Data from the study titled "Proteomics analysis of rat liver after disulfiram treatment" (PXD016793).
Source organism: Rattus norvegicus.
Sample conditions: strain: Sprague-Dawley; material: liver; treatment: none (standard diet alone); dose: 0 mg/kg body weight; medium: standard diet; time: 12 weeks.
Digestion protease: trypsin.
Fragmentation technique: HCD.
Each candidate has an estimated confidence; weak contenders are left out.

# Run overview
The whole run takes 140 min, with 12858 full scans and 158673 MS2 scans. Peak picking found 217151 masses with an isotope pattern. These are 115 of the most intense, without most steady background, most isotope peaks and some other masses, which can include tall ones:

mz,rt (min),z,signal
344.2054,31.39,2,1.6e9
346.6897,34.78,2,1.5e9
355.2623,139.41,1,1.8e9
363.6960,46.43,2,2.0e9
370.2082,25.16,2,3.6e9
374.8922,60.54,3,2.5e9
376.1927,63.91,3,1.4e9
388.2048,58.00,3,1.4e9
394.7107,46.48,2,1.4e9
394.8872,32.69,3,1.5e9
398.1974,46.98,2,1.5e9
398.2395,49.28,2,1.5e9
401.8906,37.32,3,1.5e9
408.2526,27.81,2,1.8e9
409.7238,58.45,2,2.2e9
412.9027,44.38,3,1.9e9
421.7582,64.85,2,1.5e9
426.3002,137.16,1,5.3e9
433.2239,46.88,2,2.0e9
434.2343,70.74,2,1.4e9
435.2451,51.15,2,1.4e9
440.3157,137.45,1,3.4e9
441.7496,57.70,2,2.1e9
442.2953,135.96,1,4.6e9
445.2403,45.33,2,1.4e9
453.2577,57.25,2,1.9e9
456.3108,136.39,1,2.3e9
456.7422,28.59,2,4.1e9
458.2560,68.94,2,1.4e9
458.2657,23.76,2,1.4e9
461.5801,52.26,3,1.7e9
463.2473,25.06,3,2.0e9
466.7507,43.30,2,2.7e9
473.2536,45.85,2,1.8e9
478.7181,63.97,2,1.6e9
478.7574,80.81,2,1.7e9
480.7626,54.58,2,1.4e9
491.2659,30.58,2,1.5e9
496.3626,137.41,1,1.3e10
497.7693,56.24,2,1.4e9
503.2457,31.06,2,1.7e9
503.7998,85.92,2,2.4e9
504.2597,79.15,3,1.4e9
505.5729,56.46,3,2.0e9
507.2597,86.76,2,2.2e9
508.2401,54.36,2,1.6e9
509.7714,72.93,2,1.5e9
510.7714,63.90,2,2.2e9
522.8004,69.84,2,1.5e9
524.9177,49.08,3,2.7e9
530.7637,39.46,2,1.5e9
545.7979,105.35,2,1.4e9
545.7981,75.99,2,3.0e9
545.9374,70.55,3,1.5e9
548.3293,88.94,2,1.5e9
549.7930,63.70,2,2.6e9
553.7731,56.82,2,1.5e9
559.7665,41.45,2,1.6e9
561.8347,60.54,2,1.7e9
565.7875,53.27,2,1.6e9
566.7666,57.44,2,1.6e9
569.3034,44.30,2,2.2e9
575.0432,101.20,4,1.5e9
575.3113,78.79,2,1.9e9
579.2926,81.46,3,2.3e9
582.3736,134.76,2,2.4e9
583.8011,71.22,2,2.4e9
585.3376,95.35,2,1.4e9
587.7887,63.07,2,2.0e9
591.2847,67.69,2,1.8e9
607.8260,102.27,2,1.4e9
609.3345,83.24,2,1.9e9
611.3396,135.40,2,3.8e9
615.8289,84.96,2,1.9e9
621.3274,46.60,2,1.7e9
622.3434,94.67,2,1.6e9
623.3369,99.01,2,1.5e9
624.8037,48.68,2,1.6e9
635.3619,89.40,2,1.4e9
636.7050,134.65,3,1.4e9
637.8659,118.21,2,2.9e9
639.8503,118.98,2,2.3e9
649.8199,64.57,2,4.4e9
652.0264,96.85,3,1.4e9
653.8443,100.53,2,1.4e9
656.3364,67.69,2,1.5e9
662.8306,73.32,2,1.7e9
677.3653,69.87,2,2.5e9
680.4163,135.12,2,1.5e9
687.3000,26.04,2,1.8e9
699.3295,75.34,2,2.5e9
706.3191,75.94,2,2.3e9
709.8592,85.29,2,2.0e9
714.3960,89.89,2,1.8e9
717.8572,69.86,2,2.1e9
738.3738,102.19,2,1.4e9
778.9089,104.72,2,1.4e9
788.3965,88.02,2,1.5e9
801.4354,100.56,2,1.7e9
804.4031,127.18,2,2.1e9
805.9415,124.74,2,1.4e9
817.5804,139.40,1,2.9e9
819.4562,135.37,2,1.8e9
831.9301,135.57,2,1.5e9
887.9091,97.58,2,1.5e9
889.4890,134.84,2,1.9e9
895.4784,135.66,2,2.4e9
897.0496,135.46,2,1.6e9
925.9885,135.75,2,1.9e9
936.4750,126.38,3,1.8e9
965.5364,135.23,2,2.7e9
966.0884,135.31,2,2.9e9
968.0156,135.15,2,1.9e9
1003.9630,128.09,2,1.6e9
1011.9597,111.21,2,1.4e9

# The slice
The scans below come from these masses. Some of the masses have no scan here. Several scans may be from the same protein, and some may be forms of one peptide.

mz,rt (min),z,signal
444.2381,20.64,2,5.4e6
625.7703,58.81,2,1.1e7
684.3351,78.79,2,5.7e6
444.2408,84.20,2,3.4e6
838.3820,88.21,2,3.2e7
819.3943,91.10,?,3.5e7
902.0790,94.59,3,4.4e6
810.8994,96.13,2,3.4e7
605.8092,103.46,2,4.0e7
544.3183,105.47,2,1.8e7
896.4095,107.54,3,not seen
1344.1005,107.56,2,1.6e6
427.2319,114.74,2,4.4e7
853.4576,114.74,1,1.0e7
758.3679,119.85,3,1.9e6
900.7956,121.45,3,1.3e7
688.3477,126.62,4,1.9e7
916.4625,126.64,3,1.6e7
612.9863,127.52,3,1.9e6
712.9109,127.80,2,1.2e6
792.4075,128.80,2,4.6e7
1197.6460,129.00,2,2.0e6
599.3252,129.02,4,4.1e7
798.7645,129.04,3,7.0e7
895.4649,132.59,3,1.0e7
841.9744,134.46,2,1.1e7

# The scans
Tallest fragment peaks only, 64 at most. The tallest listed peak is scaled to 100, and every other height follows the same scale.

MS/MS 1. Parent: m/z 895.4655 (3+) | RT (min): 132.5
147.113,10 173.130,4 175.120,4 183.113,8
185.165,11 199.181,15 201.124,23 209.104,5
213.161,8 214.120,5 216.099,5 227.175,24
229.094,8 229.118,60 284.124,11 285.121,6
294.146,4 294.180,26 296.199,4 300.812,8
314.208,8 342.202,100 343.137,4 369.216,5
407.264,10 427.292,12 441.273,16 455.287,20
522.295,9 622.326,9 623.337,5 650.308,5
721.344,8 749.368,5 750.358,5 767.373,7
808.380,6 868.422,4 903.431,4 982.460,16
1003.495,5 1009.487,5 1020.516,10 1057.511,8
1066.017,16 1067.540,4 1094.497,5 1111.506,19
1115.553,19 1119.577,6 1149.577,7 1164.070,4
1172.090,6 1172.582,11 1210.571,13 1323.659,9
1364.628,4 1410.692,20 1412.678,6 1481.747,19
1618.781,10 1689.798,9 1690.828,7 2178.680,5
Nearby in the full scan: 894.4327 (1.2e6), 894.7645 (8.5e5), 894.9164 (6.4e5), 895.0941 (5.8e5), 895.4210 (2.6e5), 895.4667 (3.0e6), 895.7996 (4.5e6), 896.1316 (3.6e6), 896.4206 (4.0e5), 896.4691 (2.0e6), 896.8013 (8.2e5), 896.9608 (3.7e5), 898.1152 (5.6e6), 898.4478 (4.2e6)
Sequences that fit: {"IDILVNNGGVAHASLVENTNMDIFK": "confident, 99%"}
Marked peaks:
ion	m/z
b3+	342.202
b2+	229.118
y2+	294.180
IL internal	227.175
a2+	201.124
b4+	455.287
y12+	1410.692
y21++	1115.553
y9+	1111.506
y13+	1481.747
y20++	1066.017
y8+	982.460
DILV internal	441.273
IL-CO internal	199.181
y10+	1210.571
a4+	427.292
y22++ M+1	1172.582
LV-CO internal	185.165
y1+	147.113
y14+	1618.781
y3+	407.264
y11+	1323.659
y4+	522.295
a3+	314.208
LV internal	213.161
y20-NH3++	1057.511
NN internal	229.094
y6+	767.373
y22++	1172.090
VN internal	214.120
y6-H2O+	749.368
AH internal	209.104
NT internal	216.099
y6-NH3+	750.358
y7+	868.422
NNGG internal	343.137

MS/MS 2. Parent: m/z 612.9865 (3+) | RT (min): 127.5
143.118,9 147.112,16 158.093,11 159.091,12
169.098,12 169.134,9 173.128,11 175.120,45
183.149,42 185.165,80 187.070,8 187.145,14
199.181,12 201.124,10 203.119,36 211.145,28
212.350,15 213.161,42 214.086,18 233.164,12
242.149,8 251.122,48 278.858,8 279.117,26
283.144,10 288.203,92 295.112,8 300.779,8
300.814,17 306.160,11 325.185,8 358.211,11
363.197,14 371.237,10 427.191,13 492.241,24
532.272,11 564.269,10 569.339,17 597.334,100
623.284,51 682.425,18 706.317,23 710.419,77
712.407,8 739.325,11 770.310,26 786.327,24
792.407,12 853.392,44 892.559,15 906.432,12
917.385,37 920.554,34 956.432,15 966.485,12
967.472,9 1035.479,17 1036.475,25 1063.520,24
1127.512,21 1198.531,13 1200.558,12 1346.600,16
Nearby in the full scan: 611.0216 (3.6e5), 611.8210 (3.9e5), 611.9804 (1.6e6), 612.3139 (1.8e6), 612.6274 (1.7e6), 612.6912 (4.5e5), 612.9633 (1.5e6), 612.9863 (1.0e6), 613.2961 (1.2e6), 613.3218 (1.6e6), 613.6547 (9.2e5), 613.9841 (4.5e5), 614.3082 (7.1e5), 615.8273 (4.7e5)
Sequences that fit: {"TRLPEIPLFM[+15.9949]METSR": "fairly confident, 95%"}
Marked peaks:
ion	m/z
b5+	597.334
b6+	710.419
y5+	623.284
y1+	175.120
y7+	917.385
b8+	920.554
y6+	770.310
y4+	492.241
y9-CH4SO+	1063.520
y6-CH4SO+	706.317
y9+	1127.512
a6+	682.425
a5+	569.339
a8+	892.559
y3+	363.197
y1-NH3+	158.093
PLF internal	358.211
y9++	564.269
b3+	371.237
Probably co-isolated: VLFMFYEDMKEDIR [z=3] - b2+ 213.161, y2+ 288.203, y4+ 532.272, y7+ 906.432, y8+ 1035.479, y9+ 1198.531

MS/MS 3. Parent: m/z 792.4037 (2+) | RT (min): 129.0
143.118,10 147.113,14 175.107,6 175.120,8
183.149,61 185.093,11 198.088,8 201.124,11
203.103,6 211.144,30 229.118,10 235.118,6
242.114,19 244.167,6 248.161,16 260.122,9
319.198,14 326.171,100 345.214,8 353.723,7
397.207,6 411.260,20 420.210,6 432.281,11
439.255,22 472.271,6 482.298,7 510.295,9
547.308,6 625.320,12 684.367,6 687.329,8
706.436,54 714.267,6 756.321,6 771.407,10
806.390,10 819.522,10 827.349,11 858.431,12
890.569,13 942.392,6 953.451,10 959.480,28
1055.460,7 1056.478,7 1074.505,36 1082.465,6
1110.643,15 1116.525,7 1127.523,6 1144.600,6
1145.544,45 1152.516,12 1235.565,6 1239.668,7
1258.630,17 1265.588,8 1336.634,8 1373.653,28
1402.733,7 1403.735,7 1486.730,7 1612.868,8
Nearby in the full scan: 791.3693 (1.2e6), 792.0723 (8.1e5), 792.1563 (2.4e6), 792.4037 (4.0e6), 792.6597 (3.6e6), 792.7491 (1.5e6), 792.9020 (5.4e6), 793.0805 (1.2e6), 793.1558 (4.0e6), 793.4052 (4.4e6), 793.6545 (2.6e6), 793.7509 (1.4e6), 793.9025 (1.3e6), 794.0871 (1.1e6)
Sequences that fit: {"PLDLADTSSHDIATK": "confident, 99%"}
Marked peaks:
ion	m/z
b3+	326.171
a2+	183.149
y11+	1145.544
y10+	1074.505
b2+	211.144
y13+	1373.653
y9+	959.480
b4+	439.255
a4+	411.260
y12+	1258.630
y2+	248.161
y3+	319.198
y1+	147.113
b6+	625.320
b11+	1152.516
y8+	858.431
y4+	432.281
LD-CO internal	201.124
LD internal	229.118
b5+	510.295
y13++	687.329
b13+	1336.634
a5+	482.298
y14+	1486.730
y5+	547.308
y11-H2O+	1127.523
y6+	684.367

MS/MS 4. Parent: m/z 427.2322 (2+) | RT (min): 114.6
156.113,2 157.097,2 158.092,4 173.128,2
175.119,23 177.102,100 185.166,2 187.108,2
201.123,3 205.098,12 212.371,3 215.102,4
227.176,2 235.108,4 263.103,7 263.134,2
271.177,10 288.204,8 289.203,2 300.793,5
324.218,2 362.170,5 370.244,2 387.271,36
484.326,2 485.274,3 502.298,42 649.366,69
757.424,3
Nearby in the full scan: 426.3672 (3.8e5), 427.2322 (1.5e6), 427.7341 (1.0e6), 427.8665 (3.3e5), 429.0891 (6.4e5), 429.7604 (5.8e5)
Sequences that fit: {"GFFDVLR": "confident, 99%"}
Marked peaks:
ion	m/z
a2+	177.102
y5+	649.366
y4+	502.298
y3+	387.271
y1+	175.119
b2+	205.098
y2-NH3+	271.177
y2+	288.204
FD internal	263.103
FDV internal	362.170
FD-CO internal	235.108
y1-NH3+	158.092
DV internal	215.102
y4-NH3+	485.274
y3-NH3+	370.244
DV-CO internal	187.108

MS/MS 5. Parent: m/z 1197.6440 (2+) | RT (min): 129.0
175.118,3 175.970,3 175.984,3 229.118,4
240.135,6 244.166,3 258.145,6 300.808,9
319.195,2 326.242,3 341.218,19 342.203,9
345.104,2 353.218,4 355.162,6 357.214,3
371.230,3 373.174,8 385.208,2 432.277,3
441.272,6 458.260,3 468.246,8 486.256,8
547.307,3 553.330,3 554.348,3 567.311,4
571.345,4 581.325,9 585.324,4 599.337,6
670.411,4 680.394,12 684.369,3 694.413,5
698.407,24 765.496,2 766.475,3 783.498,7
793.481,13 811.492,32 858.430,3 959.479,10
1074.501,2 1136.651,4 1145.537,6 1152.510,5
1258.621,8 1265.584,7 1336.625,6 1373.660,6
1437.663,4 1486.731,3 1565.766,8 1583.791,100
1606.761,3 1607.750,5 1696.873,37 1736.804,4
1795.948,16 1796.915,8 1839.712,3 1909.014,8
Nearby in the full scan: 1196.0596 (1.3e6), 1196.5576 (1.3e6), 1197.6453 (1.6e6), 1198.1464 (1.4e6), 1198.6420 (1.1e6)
Compared with scan 3, this peptide measures about 810.48 Da heavier. The peaks in common include that scan's y6+, y8+, y9+, y10+, y11+, y12+, y13+ and y14+. Shifted by that mass: that scan's b3+ to 1136.651 (b10+ here).
Sequences that fit: {"EKDILVLPLDLADTSSHDIATK": "confident, 99%"}
Marked peaks:
ion	m/z
y15+	1583.791
y16+	1696.873
b7+	811.492
b6+	698.407
y17+	1795.948
b7-H2O+	793.481
b6-H2O+	680.394
y9+	959.479
b5-H2O+	581.325
DIL internal	342.203
b4-H2O+	468.246
y12+	1258.621
b3+	373.174
b4+	486.256
y18+	1909.014
y15-H2O+	1565.766
a7+	783.498
DILV internal	441.272
b5+	599.337
b2+	258.145
b2-H2O+	240.135
y11+	1145.537
b3-H2O+	355.162
y13+	1373.660
DI internal	229.118
a5+	571.345
b10+	1136.651
a6+	670.411
y8+	858.430
KDI internal	357.214
a4+	458.260
y6+	684.369
y5+	547.307
ILV internal	326.242
y14+	1486.731
y4+	432.277
y10+	1074.501
y3+	319.195

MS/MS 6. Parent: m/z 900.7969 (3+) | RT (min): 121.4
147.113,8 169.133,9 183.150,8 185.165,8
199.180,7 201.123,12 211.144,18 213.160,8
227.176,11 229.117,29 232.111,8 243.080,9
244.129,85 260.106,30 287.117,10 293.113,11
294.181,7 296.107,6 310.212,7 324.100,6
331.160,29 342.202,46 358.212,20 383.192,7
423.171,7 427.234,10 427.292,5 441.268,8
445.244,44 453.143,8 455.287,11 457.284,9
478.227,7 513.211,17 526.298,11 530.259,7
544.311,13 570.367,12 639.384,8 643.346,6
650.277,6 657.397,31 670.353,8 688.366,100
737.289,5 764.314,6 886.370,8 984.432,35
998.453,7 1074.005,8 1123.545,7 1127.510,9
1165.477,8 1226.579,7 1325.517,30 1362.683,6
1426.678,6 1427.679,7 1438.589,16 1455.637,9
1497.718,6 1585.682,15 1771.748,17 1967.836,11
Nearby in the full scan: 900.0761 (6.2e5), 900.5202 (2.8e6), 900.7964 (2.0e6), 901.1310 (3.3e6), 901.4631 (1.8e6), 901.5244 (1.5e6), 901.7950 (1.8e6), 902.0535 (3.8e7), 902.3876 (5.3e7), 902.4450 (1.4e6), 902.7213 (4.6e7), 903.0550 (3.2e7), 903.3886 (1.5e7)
Against scan 1, this peptide measures about 15.99 Da heavier. Recurring here: that scan's b2+, b3+, b4+, y1+ and y2+. Shifted by that mass: that scan's y8+ to 998.453, y9+ to 1127.510, y10+ to 1226.579, y12+ to 1426.678, y13+ to 1497.718.
Sequences that fit: {"IDILVNNGGVAHASLVENTNM[+15.9949]DIFK": "fairly confident, 90%"}
Marked peaks:
ion	m/z
b3+	342.202
b2+	229.117
a2+	201.123
b4+	455.287
y9+	1127.510
y1+	147.113
y20++	1074.005
y12+ M+1	1427.679
y8+	998.453
y2+	294.181
y21++	1123.545
y10+	1226.579
y13+	1497.718
y12-CH4SO+	1362.683
y12+	1426.678
a4+	427.292

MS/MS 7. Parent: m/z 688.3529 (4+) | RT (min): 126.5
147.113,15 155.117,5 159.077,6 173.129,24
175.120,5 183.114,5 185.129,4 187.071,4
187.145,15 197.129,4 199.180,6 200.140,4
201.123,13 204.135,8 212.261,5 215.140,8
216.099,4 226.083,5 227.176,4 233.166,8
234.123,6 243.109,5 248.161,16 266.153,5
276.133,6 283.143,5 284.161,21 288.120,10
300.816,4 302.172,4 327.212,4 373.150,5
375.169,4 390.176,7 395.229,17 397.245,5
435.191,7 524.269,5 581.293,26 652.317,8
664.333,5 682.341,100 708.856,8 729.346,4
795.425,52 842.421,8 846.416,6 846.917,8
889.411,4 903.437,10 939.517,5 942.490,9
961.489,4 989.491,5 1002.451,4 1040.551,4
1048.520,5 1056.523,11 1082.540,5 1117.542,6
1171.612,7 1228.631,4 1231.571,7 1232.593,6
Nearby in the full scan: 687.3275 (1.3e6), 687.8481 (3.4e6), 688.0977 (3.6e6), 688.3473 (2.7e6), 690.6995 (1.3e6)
Sequences that fit: {"LSTIC[+57.0215]PGHVHSNIFQNFITGEFTK via the M+3 peak": "fairly confident, 90%"}
Marked peaks:
ion	m/z
y6+	682.341
y7+	795.425
y5+	581.293
a2+	173.129
b3-H2O+	284.161
y3+	395.229
y2+	248.161
y1+	147.113
TI-CO internal	187.145
b2+	201.123
y9+	1056.523
TGE internal	288.120
b16++	903.437
y8+	942.490
TI internal	215.140
b15++ M+1	846.917
b13++	708.856
b12++	652.317
FQN internal	390.176
FQ internal	276.133
TG internal	159.077
b15++	846.416
y4+	524.269
b2-H2O+	183.114
b4-H2O+	397.245
y6-H2O+	664.333
QN internal	243.109
b3+	302.172
TIC[+57.0215] internal	375.169
GE internal	187.071
b7+	729.346
TI-H2O internal	197.129

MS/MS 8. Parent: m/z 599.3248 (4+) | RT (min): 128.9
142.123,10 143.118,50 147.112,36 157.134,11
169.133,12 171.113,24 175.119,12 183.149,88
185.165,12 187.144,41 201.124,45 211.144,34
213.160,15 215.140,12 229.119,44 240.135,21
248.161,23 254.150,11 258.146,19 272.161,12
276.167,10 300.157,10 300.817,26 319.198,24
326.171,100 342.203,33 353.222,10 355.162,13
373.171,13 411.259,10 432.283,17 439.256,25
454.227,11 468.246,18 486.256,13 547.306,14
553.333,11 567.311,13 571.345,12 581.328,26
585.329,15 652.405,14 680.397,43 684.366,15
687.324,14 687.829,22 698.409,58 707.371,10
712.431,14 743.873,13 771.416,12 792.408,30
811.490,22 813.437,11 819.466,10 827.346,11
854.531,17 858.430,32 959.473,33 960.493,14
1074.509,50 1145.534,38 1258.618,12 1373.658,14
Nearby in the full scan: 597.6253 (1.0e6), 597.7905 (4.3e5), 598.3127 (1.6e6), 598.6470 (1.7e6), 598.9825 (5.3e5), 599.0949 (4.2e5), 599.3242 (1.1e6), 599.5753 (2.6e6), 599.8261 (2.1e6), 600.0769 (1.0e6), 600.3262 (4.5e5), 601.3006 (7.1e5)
The same neutral mass as scan 5, in a different charge state and at about the same time. The peaks in common include scan 5's y5+, y6+, y8+, y9+, y10+, y11+, y12+ and y13+.
Sequences that fit: {"EKDILVLPLDLADTSSHDIATK": "confident, 99%"}
Marked peaks:
ion	m/z
PLD internal	326.171
LP-CO internal	183.149
b6+	698.409
y10+	1074.509
DI-CO internal	201.124
DI internal	229.119
b6-H2O+	680.397
y11+	1145.534
y1+	147.112
LP internal	211.144
y9+	959.473
DIL internal	342.203
y8+	858.430
y15++	792.408
b5-H2O+	581.328
LPLD internal	439.256
y3+	319.198
y2+	248.161
b7+	811.490
y13++ M+1	687.829
b2-H2O+	240.135
b2+	258.146
b4-H2O+	468.246
y4+	432.283
y6+	684.366
LV internal	213.160
y13+	1373.658
y5+	547.306
y13++	687.324
b3-H2O+	355.162
b4+	486.256
b3+	373.171
y14++	743.873
y12+	1258.618
LV-CO internal	185.165
DLA internal	300.157

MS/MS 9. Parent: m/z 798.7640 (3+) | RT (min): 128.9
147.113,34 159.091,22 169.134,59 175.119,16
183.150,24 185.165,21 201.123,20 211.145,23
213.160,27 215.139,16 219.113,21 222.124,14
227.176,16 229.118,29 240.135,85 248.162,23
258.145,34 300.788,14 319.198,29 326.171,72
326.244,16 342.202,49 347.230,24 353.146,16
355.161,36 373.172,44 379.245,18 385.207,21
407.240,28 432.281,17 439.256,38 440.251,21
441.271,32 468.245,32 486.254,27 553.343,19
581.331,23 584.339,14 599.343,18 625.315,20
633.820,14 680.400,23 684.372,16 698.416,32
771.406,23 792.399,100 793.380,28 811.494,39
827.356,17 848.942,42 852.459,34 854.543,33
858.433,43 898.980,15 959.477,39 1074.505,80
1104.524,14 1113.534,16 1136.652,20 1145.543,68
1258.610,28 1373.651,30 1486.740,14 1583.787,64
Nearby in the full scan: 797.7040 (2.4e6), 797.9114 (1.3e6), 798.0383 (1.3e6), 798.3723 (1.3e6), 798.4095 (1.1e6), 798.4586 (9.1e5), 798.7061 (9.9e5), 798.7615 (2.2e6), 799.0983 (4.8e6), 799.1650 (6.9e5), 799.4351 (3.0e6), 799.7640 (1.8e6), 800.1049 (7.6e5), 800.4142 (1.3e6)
The same neutral mass as scan 8, in a different charge state and at about the same time. The peaks in common include scan 8's y4+, y6+, y8+, y9+, y10+, y11+, y13+ and y15++.
Sequences that fit: {"EKDILVLPLDLADTSSHDIATK": "confident, 99%"}
Marked peaks:
ion	m/z
y15++	792.399
b2-H2O+	240.135
y10+	1074.505
PLD internal	326.171
y11+	1145.543
y15+	1583.787
DIL internal	342.202
b3+	373.172
y8+	858.433
y16++	848.942
y9+	959.477
b7+	811.494
LPLD internal	439.256
b3-H2O+	355.161
b2+	258.145
y1+	147.113
b6+	698.416
b4-H2O+	468.245
DILV internal	441.271
y13+	1373.651
y3+	319.198
DI internal	229.118
LV internal	213.160
b4+	486.254
LP-CO internal	183.150
y7+	771.406
LP internal	211.145
b5-H2O+	581.331
y2+	248.162
b6-H2O+	680.400
LV-CO internal	185.165
DI-CO internal	201.123
b10+	1136.652
PLDLAD internal	625.315
b5+	599.343
y4+	432.281
IL internal	227.176
y6+	684.372
ILV internal	326.244
y14+	1486.740

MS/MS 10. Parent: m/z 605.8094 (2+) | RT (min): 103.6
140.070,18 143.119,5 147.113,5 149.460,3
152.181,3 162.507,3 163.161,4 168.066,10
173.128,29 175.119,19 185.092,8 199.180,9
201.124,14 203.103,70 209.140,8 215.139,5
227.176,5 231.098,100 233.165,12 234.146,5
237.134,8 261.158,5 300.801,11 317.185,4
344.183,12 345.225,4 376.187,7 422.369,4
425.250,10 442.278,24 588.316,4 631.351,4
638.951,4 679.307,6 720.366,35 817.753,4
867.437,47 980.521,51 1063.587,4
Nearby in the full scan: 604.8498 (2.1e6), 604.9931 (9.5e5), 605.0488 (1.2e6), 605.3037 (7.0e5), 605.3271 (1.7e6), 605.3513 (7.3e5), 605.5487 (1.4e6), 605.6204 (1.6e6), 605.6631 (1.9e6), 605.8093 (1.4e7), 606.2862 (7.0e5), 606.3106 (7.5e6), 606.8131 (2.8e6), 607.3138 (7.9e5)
Sequences that fit: {"TELFDYPGIR": "confident, 99%"}
Marked peaks:
ion	m/z
b2+	231.098
a2+	203.103
y8+	980.521
y7+	867.437
y6+	720.366
y4+	442.278
y1+	175.119
LF-CO internal	233.165
b3+	344.183
y4-NH3+	425.250
LFD internal	376.187
LF internal	261.158
y5-NH3+	588.316
y3+	345.225

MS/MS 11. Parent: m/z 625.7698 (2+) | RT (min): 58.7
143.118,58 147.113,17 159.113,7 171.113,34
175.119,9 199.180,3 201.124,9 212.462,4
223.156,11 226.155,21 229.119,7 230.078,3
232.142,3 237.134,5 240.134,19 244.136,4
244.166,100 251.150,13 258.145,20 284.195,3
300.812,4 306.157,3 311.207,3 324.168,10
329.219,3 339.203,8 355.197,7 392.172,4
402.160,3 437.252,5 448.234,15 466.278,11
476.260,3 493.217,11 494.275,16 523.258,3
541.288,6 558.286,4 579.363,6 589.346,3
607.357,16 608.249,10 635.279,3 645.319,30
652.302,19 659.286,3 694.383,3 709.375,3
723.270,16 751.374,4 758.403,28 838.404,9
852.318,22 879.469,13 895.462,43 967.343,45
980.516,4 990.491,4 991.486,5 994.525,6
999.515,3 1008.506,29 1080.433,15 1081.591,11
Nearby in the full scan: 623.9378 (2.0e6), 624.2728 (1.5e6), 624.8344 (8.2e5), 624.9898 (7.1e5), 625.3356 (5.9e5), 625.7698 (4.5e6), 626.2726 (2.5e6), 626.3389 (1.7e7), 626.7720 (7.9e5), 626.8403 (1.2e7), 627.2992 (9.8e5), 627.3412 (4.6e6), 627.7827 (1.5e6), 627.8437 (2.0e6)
Sequences that fit: {"GLLDEDDTC[+57.0215]GR": "confident, 99%"}
Marked peaks:
ion	m/z
a2+	143.118
y8+	967.343
b2+	171.113
y7+	852.318
y6+	723.270
y9+	1080.433
y4+	493.217
y5+	608.249
y1+	175.119
y3+	392.172
y2+	232.142
b3+	284.195
Probably co-isolated: GISVHISNAEPK [z=2] - y1+ 147.113, y2+ 244.166, b3+ 258.145, b5+ 494.275, y5+ 558.286, b6+ 607.357, y6+ 645.319, y7+ 758.403, b9+ 879.469, y8+ 895.462, b10+ 1008.506

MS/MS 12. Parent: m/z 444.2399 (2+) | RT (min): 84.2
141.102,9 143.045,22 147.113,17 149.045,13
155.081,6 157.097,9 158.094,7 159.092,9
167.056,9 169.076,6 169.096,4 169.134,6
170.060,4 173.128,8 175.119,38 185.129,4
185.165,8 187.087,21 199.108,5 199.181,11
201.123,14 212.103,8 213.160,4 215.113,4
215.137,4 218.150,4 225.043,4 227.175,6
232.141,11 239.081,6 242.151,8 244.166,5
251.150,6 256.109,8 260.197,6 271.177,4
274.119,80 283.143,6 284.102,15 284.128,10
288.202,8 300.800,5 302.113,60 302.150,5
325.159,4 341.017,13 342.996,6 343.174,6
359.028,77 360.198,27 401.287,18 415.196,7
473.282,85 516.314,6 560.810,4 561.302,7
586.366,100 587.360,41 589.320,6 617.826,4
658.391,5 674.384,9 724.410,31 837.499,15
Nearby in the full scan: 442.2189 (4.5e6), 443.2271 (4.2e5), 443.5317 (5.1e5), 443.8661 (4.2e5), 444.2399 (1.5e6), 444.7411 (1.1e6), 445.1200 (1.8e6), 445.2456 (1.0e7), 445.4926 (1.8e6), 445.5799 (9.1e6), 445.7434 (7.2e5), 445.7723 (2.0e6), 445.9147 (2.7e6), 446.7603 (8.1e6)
Sequences that fit: {"DWILQGR": "leaning, 80%"}
Marked peaks:
ion	m/z
y5+	586.366
y4+	473.282
a2+	274.119
b2+	302.113
y1+	175.119
y3+	360.198
b2-H2O+	284.102
y2+	232.141
IL-CO internal	199.181
Imm-W	159.092
LQ internal	242.151
y1-NH3+	158.094
b3+	415.196
IL internal	227.175
y3-NH3+	343.174
y2-NH3+	215.113

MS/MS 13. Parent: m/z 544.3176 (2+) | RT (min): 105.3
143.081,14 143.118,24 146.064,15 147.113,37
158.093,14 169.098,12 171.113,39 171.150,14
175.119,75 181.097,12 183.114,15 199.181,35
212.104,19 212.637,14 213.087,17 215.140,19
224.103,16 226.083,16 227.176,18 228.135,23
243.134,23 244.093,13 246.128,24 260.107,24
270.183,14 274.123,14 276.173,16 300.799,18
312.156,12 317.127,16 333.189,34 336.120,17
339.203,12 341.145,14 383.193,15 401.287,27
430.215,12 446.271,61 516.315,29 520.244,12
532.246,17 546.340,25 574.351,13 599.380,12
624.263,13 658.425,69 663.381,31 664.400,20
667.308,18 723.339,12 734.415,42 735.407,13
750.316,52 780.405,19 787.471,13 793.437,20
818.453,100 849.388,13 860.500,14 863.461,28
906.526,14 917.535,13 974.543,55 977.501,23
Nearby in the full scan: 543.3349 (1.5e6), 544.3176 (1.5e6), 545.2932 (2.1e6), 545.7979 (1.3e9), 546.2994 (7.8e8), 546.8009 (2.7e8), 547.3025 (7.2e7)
Sequences that fit: {"LGVC[+57.0215]LVLSAR": "confident, 99%"}
Marked peaks:
ion	m/z
y7+	818.453
y1+	175.119
y6+	658.425
y4+	446.271
y9+	974.543
b2+	171.113
y3+	333.189
a2+	143.118
GVC[+57.0215] internal	317.127
b3+	270.183
y1-NH3+	158.093
y8+	917.535
b4+	430.215

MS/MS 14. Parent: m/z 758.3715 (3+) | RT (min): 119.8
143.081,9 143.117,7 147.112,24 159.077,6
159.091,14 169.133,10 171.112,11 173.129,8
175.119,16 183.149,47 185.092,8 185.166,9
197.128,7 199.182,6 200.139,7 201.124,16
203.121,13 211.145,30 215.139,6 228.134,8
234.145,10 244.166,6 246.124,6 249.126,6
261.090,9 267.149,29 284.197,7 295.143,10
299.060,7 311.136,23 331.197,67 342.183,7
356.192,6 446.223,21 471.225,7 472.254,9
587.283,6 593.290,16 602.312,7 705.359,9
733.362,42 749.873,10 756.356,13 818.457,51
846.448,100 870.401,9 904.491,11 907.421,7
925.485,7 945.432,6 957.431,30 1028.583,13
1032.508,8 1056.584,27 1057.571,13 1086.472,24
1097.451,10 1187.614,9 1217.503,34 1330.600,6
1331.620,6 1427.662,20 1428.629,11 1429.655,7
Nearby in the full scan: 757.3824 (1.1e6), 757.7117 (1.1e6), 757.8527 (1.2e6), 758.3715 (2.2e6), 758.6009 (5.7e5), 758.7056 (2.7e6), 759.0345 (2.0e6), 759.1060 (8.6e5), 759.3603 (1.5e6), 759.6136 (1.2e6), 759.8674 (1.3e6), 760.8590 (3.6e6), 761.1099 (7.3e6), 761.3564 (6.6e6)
Sequences that fit: {"YRELNGLPIMESNYFDPSK": "confident, 99%"}
Marked peaks:
ion	m/z
b7+	846.448
y3+	331.197
LP-CO internal	183.149
b6+	733.362
y10+	1217.503
y8+	957.431
LP internal	211.145
b9+	1056.584
y9+	1086.472
y1+	147.112
YF internal	311.136
y4+	446.223
y12+	1427.662
y5+	593.290
a9+	1028.583
y6+	756.356
GL internal	171.112
y2+	234.145
ME internal	261.090
b8++	472.254
b10+	1187.614
y7+	870.401
LN internal	228.134
PS internal	185.092
PIM internal	342.183
b8-H2O+	925.485
GL-CO internal	143.117
LN-CO internal	200.139
PIME internal	471.225
y11+	1330.600

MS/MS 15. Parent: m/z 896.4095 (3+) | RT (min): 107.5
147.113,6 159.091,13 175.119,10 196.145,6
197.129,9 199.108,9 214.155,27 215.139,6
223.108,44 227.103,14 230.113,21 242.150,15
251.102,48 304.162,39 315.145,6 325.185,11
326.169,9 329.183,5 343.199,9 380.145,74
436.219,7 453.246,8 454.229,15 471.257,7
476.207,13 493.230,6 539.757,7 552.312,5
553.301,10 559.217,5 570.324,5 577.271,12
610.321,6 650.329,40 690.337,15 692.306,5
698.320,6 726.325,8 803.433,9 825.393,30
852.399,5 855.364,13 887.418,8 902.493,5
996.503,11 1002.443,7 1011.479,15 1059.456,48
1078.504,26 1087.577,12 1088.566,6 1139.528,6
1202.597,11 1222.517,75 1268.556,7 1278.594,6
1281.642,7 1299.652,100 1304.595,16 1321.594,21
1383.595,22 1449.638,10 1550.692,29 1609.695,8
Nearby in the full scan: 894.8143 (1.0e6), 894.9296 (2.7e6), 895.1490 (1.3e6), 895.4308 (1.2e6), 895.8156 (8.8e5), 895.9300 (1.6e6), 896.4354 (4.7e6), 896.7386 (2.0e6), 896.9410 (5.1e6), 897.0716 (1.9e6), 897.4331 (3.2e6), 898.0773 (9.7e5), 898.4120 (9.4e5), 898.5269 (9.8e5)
Sequences that fit: {"[-17.0265]-QREPTMVWQEDPEPEDENLYAK": "fairly confident, 90%"}
Marked peaks:
ion	m/z
b7+	825.393
y9+	1078.504
b11+	1383.595
y11+	1304.595
b8+	1011.479
Imm-W	159.091
b5-H2O+	577.271
b6+	726.325
b13+	1609.695
b10+	1268.556
y9++	539.757
b9+	1139.528
y1+	147.113
y7+	852.399
b11++	692.306
Probably co-isolated: QITQVYGFYDEC[+57.0215]LR [z=2] - y1+ 175.119, b2+ 242.150, b3+ 343.199, b4+ 471.257, b5+ 570.324, y6+ 855.364, y8+ 1059.456, y9+ 1222.517, y10+ 1321.594, y11+ 1449.638, y12+ 1550.692

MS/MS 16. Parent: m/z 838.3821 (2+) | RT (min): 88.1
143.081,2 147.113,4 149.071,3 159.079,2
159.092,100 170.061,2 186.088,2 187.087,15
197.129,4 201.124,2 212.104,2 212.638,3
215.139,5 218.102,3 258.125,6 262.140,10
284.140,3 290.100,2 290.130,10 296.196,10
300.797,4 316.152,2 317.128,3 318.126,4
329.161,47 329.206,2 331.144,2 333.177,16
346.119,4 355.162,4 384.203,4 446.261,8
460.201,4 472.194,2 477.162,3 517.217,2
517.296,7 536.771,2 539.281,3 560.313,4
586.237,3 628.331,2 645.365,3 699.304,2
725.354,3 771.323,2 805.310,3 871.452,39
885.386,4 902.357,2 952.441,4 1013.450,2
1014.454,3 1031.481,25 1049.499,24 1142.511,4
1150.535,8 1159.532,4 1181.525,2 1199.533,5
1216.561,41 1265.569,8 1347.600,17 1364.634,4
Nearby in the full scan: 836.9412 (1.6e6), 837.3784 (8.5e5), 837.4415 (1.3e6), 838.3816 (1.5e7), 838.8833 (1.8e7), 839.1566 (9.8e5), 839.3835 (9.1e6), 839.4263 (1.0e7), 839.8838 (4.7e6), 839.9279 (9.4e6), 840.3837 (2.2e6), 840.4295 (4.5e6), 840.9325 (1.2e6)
Sequences that fit: {"AAWMGQC[+57.0215]PEQALADK": "confident, 99%"}
Marked peaks:
ion	m/z
Imm-W	159.092
b3+	329.161
y11+	1216.561
y8+	871.452
y9+	1031.481
y12+	1347.600
y3+	333.177
y2+	262.140
WM-CO internal	290.130
y4+	446.261
y5+	517.296
AW internal	258.125
y11-NH3+	1199.533
WM internal	318.126
y10+	1159.532
b4+	460.201
PEQ internal	355.162
y10-NH3+	1142.511
GQC[+57.0215] internal	346.119
y1+	147.113
MGQ internal	317.128
y9-NH3+	1014.454
MGQC[+57.0215] internal	477.162
b7+	805.310
PEQAL internal	539.281
y6-NH3+	628.331
y3-NH3+	316.152
b2+	143.081
b5+	517.217
GQ internal	186.088
b8+	902.357

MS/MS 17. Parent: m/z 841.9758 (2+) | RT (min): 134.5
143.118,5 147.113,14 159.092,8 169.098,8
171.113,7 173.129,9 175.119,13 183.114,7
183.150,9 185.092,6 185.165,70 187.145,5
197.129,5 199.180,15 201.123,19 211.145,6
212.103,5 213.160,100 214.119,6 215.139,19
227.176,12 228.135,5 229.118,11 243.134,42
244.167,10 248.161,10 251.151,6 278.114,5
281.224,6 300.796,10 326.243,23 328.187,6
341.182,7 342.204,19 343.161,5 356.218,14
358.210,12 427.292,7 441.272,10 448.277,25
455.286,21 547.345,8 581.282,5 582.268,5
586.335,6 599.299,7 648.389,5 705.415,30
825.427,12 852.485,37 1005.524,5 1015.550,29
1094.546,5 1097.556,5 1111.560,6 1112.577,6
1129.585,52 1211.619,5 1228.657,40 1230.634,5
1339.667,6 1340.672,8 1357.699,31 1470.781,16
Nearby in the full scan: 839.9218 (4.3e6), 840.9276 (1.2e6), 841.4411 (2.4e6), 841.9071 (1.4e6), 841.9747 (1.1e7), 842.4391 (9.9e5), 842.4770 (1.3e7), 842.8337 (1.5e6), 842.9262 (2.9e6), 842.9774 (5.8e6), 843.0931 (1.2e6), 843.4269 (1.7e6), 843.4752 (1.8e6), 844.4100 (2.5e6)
Sequences that fit: {"VLIEVNYFGTVSLTK": "confident, 99%"}
Marked peaks:
ion	m/z
b2+	213.160
a2+	185.165
y10+	1129.585
IE internal	243.134
y11+	1228.657
y8+	852.485
y12+	1357.699
y7+	705.415
y9+	1015.550
y4+	448.277
b3+	326.243
b4+	455.286
LT internal	215.139
IEV internal	342.204
TV internal	201.123
y13+	1470.781
LI-CO internal	199.180
y1+	147.113
LIE internal	356.218
LI internal	227.176
EV internal	229.118
y2+	248.161
TV-CO internal	173.129
y5+	547.345
y12-NH3+	1340.672
a4+	427.292
TV-H2O internal	183.114
VN internal	214.119
LT-H2O internal	197.129
y6+	648.389
EVN internal	343.161
y11-NH3+	1211.619
LT-CO internal	187.145
NY internal	278.114

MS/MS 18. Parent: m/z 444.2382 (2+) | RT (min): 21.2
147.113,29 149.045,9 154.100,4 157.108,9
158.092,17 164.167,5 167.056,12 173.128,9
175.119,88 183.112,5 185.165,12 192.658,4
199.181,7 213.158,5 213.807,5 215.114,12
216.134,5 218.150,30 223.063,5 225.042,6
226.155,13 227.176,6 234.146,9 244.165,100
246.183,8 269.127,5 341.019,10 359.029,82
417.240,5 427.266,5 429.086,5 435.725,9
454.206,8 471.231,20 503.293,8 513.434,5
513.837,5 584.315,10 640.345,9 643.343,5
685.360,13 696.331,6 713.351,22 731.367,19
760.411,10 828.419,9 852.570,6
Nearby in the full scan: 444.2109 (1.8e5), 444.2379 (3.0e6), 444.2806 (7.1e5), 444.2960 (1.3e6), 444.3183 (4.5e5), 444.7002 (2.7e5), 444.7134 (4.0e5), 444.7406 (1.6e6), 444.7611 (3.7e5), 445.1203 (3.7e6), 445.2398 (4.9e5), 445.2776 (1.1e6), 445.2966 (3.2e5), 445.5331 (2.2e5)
Sequences that fit: {"RGQELER": "fairly confident, 90%"}
Marked peaks:
ion	m/z
y1+	175.119
b6+	713.351
b4+	471.231
y6+	731.367
y1-NH3+	158.092
a6+	685.360
b5+	584.315
y1-H2O+	157.108
parent-NH3++	435.725
b4-NH3+	454.206
b6-NH3+	696.331

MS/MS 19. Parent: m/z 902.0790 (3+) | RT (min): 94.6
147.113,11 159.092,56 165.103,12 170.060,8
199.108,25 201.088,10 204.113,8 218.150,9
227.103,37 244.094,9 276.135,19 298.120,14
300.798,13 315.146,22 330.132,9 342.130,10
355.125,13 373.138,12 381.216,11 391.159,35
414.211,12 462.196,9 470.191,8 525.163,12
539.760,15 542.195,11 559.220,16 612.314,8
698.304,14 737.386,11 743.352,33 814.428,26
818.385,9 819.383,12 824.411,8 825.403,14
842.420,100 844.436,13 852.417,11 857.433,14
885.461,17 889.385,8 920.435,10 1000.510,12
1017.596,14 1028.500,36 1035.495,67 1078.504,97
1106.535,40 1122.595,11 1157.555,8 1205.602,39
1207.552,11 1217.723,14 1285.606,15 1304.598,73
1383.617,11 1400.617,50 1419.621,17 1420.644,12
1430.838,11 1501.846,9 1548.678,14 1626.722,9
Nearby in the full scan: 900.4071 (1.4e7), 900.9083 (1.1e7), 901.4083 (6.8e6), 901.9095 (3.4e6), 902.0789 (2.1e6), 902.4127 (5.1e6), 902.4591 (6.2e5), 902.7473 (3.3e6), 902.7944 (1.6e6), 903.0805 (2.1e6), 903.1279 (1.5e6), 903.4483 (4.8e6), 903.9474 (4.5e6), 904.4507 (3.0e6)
Relative to scan 15, the neutral mass is about 17.01 Da heavier. The peaks in common include scan 15's y1+, y7+, y9+, y9++ and y11+. Shifted by that mass: scan 15's b7+ to 842.420, b8+ to 1028.500, b11+ to 1400.617, b13+ to 1626.722.
Sequences that fit: {"QREPTMVWQEDPEPEDENLYAK": "confident, 99%"}
Marked peaks:
ion	m/z
b7+	842.420
y9+	1078.504
y11+	1304.598
Imm-W	159.092
b11+	1400.617
EP internal	227.103
b8+	1028.500
b6+	743.352
a7+	814.428
PT internal	199.108
WQ internal	315.146
y12+	1419.621
WQED internal	559.220
y9++	539.760
b10+	1285.606
y13+	1548.678
b7-NH3+	825.403
PEDENL internal	698.304
QED-H2O internal	355.125
QED internal	373.138
b3+	414.211
a8+	1000.510
y1+	147.113
y7+	852.417
y6+	737.386
y10+	1207.552
b11-NH3+	1383.617
y3+	381.216
EDP internal	342.130
b13+	1626.722
y2+	218.150
EN internal	244.094
b5+	612.314
QEDP internal	470.191
b7-H2O+	824.411

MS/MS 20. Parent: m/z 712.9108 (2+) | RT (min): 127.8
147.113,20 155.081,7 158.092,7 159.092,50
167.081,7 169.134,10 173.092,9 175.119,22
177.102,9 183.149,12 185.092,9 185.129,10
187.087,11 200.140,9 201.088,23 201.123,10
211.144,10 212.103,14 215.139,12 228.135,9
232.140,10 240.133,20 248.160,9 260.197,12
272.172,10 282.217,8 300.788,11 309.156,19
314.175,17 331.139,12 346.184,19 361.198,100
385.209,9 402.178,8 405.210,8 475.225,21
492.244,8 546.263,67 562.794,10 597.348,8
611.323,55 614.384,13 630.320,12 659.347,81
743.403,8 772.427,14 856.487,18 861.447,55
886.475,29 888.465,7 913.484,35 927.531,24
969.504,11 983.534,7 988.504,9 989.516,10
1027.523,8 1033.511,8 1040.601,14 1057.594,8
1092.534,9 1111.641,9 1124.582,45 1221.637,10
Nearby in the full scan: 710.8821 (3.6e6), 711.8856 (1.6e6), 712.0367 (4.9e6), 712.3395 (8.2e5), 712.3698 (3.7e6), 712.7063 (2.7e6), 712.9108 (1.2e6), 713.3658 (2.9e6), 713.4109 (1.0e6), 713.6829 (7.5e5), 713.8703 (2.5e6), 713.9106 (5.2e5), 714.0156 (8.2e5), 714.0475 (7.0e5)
Sequences that fit: {"AELALALLQETPR": "confident, 99%"}
Marked peaks:
ion	m/z
y8+	927.531
b2+	201.088
y1+	175.119
y7+	856.487
b3+	314.175
y9+	1040.601
y5+	630.320
y2+	272.172
b4+	385.209
y10+	1111.641
a2+	173.092
y6+	743.403
y1-NH3+	158.092
Probably co-isolated: EKFSPLTANLM[+15.9949]NLLAENGR [z=3] - y2+ 232.140, y3+ 346.184, b3+ 405.210, y4+ 475.225, b4+ 492.244, y5+ 546.263, y6+ 659.347, y7+ 772.427, y8+ 886.475, b9+ 988.504, y9+ 1033.511

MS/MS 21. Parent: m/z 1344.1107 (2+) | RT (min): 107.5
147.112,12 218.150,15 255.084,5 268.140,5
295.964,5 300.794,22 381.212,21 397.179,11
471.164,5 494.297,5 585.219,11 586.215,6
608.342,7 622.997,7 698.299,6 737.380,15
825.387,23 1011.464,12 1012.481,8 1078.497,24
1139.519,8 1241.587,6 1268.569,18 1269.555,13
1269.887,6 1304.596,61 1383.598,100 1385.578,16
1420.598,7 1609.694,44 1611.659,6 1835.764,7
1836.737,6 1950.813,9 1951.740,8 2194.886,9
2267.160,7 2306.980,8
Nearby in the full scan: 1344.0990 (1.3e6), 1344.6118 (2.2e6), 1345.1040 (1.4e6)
The same neutral mass as scan 15, in a different charge state and at about the same time. Recurring here: that scan's b8+, b9+, b10+, b11+, b13+, y1+, y9+ and y11+.
Sequences that fit: {"[-17.0265]-QREPTMVWQEDPEPEDENLYAK": "fairly confident, 90%"}
Marked peaks:
ion	m/z
b11+	1383.598
y11+	1304.596
b13+	1609.694
y9+	1078.497
b7+	825.387
y3+	381.212
b10+	1268.569
y6+	737.380
y2+	218.150
b8+	1011.464
y1+	147.112
b3+	397.179
b16+	1950.813
b19+	2306.980
b9+	1139.519
b15+	1835.764
y5+	608.342
PEDENL internal	698.299
y4+	494.297
b2+	268.140

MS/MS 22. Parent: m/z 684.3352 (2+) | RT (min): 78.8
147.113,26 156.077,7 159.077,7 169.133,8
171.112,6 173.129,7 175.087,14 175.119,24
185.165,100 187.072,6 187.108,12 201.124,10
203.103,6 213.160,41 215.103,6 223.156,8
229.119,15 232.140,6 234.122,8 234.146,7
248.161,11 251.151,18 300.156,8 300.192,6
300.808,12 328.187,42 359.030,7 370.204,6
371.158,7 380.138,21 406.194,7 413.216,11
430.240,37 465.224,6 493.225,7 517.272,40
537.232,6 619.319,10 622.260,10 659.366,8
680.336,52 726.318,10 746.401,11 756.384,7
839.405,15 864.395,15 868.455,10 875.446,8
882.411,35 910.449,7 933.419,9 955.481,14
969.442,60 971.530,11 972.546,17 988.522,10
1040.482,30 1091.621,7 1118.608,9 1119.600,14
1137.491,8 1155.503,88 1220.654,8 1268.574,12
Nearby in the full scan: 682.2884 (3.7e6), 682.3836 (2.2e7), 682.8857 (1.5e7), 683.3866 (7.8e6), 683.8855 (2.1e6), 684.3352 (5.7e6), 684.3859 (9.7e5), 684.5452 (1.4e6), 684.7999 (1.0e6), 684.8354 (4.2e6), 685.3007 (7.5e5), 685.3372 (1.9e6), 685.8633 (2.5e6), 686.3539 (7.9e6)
Sequences that fit: {"[-17.0265]-QMHLESPSLQSK": "fairly confident, 90%"}
Marked peaks:
ion	m/z
y1+	147.113
b3+	380.138
y7+	746.401
y9+	988.522
b5+	622.260
y8+	875.446
y6+	659.366
b4+	493.225
y2+	234.146
a4+	465.224

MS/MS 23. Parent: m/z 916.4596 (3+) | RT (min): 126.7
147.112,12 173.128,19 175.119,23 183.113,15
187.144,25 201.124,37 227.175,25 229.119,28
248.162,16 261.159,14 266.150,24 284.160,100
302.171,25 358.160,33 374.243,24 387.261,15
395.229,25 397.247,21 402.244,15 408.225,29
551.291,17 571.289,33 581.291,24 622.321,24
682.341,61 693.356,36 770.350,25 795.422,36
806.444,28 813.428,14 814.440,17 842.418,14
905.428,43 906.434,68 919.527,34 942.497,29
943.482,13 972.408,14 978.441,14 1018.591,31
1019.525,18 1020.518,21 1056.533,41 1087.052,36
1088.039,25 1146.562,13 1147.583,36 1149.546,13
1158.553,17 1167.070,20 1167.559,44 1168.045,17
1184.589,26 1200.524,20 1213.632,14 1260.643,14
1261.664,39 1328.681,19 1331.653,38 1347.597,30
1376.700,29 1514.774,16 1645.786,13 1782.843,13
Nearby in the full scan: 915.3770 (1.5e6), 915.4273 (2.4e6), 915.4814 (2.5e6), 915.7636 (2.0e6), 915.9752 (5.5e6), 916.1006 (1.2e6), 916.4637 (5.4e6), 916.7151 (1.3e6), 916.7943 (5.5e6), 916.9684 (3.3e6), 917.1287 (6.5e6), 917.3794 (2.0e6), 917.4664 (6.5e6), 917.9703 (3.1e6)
Sequences that fit: {"LSTIC[+57.0215]PGHVHSNIFQNFITGEFTK": "confident, 99%"}
Marked peaks:
ion	m/z
b3-H2O+	284.160
y6+	682.341
y10-NH3+	1167.559
y9+	1056.533
y11+	1331.653
b2+	201.124
y19++	1087.052
y7+	795.422
y8+	942.497
y10+	1184.589
y3+	395.229
b3+	302.171
y5+	581.291
b4-H2O+	397.247
y20++	1167.070
a2+	173.128
y20-NH3++	1158.553
y2+	248.162
b2-H2O+	183.113
y1+	147.112

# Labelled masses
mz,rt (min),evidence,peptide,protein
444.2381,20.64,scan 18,RGQELER,Dhrs7l1
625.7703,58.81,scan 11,GLLDEDDTC[+57.0215]GR,Jup
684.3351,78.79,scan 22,[-17.0265]-QMHLESPSLQSK,Srrm2
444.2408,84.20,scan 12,DWILQGR (uncertain),"Dhrs7l1, if the peptide is right"
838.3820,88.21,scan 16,AAWMGQC[+57.0215]PEQALADK,Dhrs7l1
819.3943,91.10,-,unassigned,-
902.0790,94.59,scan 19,QREPTMVWQEDPEPEDENLYAK,Ndufb11
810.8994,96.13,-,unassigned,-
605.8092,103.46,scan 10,TELFDYPGIR,a variant or close relative of Dhrs7l1
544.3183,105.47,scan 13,LGVC[+57.0215]LVLSAR,Dhrs7l1
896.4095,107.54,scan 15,[-17.0265]-QREPTMVWQEDPEPEDENLYAK,Ndufb11
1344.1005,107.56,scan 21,[-17.0265]-QREPTMVWQEDPEPEDENLYAK,Ndufb11
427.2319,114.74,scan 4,GFFDVLR,Dhrs7l1
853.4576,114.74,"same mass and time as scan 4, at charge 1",GFFDVLR,Dhrs7l1
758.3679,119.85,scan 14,YRELNGLPIMESNYFDPSK,Ndufb11
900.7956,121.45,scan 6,IDILVNNGGVAHASLVENTNM[+15.9949]DIFK,Dhrs7l1
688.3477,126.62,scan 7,LSTIC[+57.0215]PGHVHSNIFQNFITGEFTK via the M+3 peak,a variant or close relative of Dhrs7l1
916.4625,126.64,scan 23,LSTIC[+57.0215]PGHVHSNIFQNFITGEFTK,a variant or close relative of Dhrs7l1
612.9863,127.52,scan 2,TRLPEIPLFM[+15.9949]METSR,a variant or close relative of Dhrs7l1
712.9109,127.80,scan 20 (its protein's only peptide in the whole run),AELALALLQETPR,Rnf31 (rests on one peptide)
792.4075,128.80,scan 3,PLDLADTSSHDIATK,Dhrs7l1
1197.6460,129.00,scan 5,EKDILVLPLDLADTSSHDIATK,Dhrs7l1
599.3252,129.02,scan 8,EKDILVLPLDLADTSSHDIATK,Dhrs7l1
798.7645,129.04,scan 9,EKDILVLPLDLADTSSHDIATK,Dhrs7l1
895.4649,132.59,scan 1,IDILVNNGGVAHASLVENTNMDIFK,Dhrs7l1
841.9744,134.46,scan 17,VLIEVNYFGTVSLTK,a variant or close relative of Dhrs7l1

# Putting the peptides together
- Scans 1, 2, 3, 4, 5, 6, 7, 8, 9, 10, 13, 16, 17, 18 and 23: 11 peptides of Dehydrogenase/reductase (SDR family) member 7 (Dhrs7l1, Q6I7R1) or of its close relatives. Scan 12 may belong here too.
- Scans 14, 15, 19 and 21: 2 peptides of NADH dehydrogenase [ubiquinone] 1 beta subcomplex subunit 11, mitochondrial (Ndufb11, A6JZT7). These scans cover residues 46-67 and 126-144 of its 151 residues.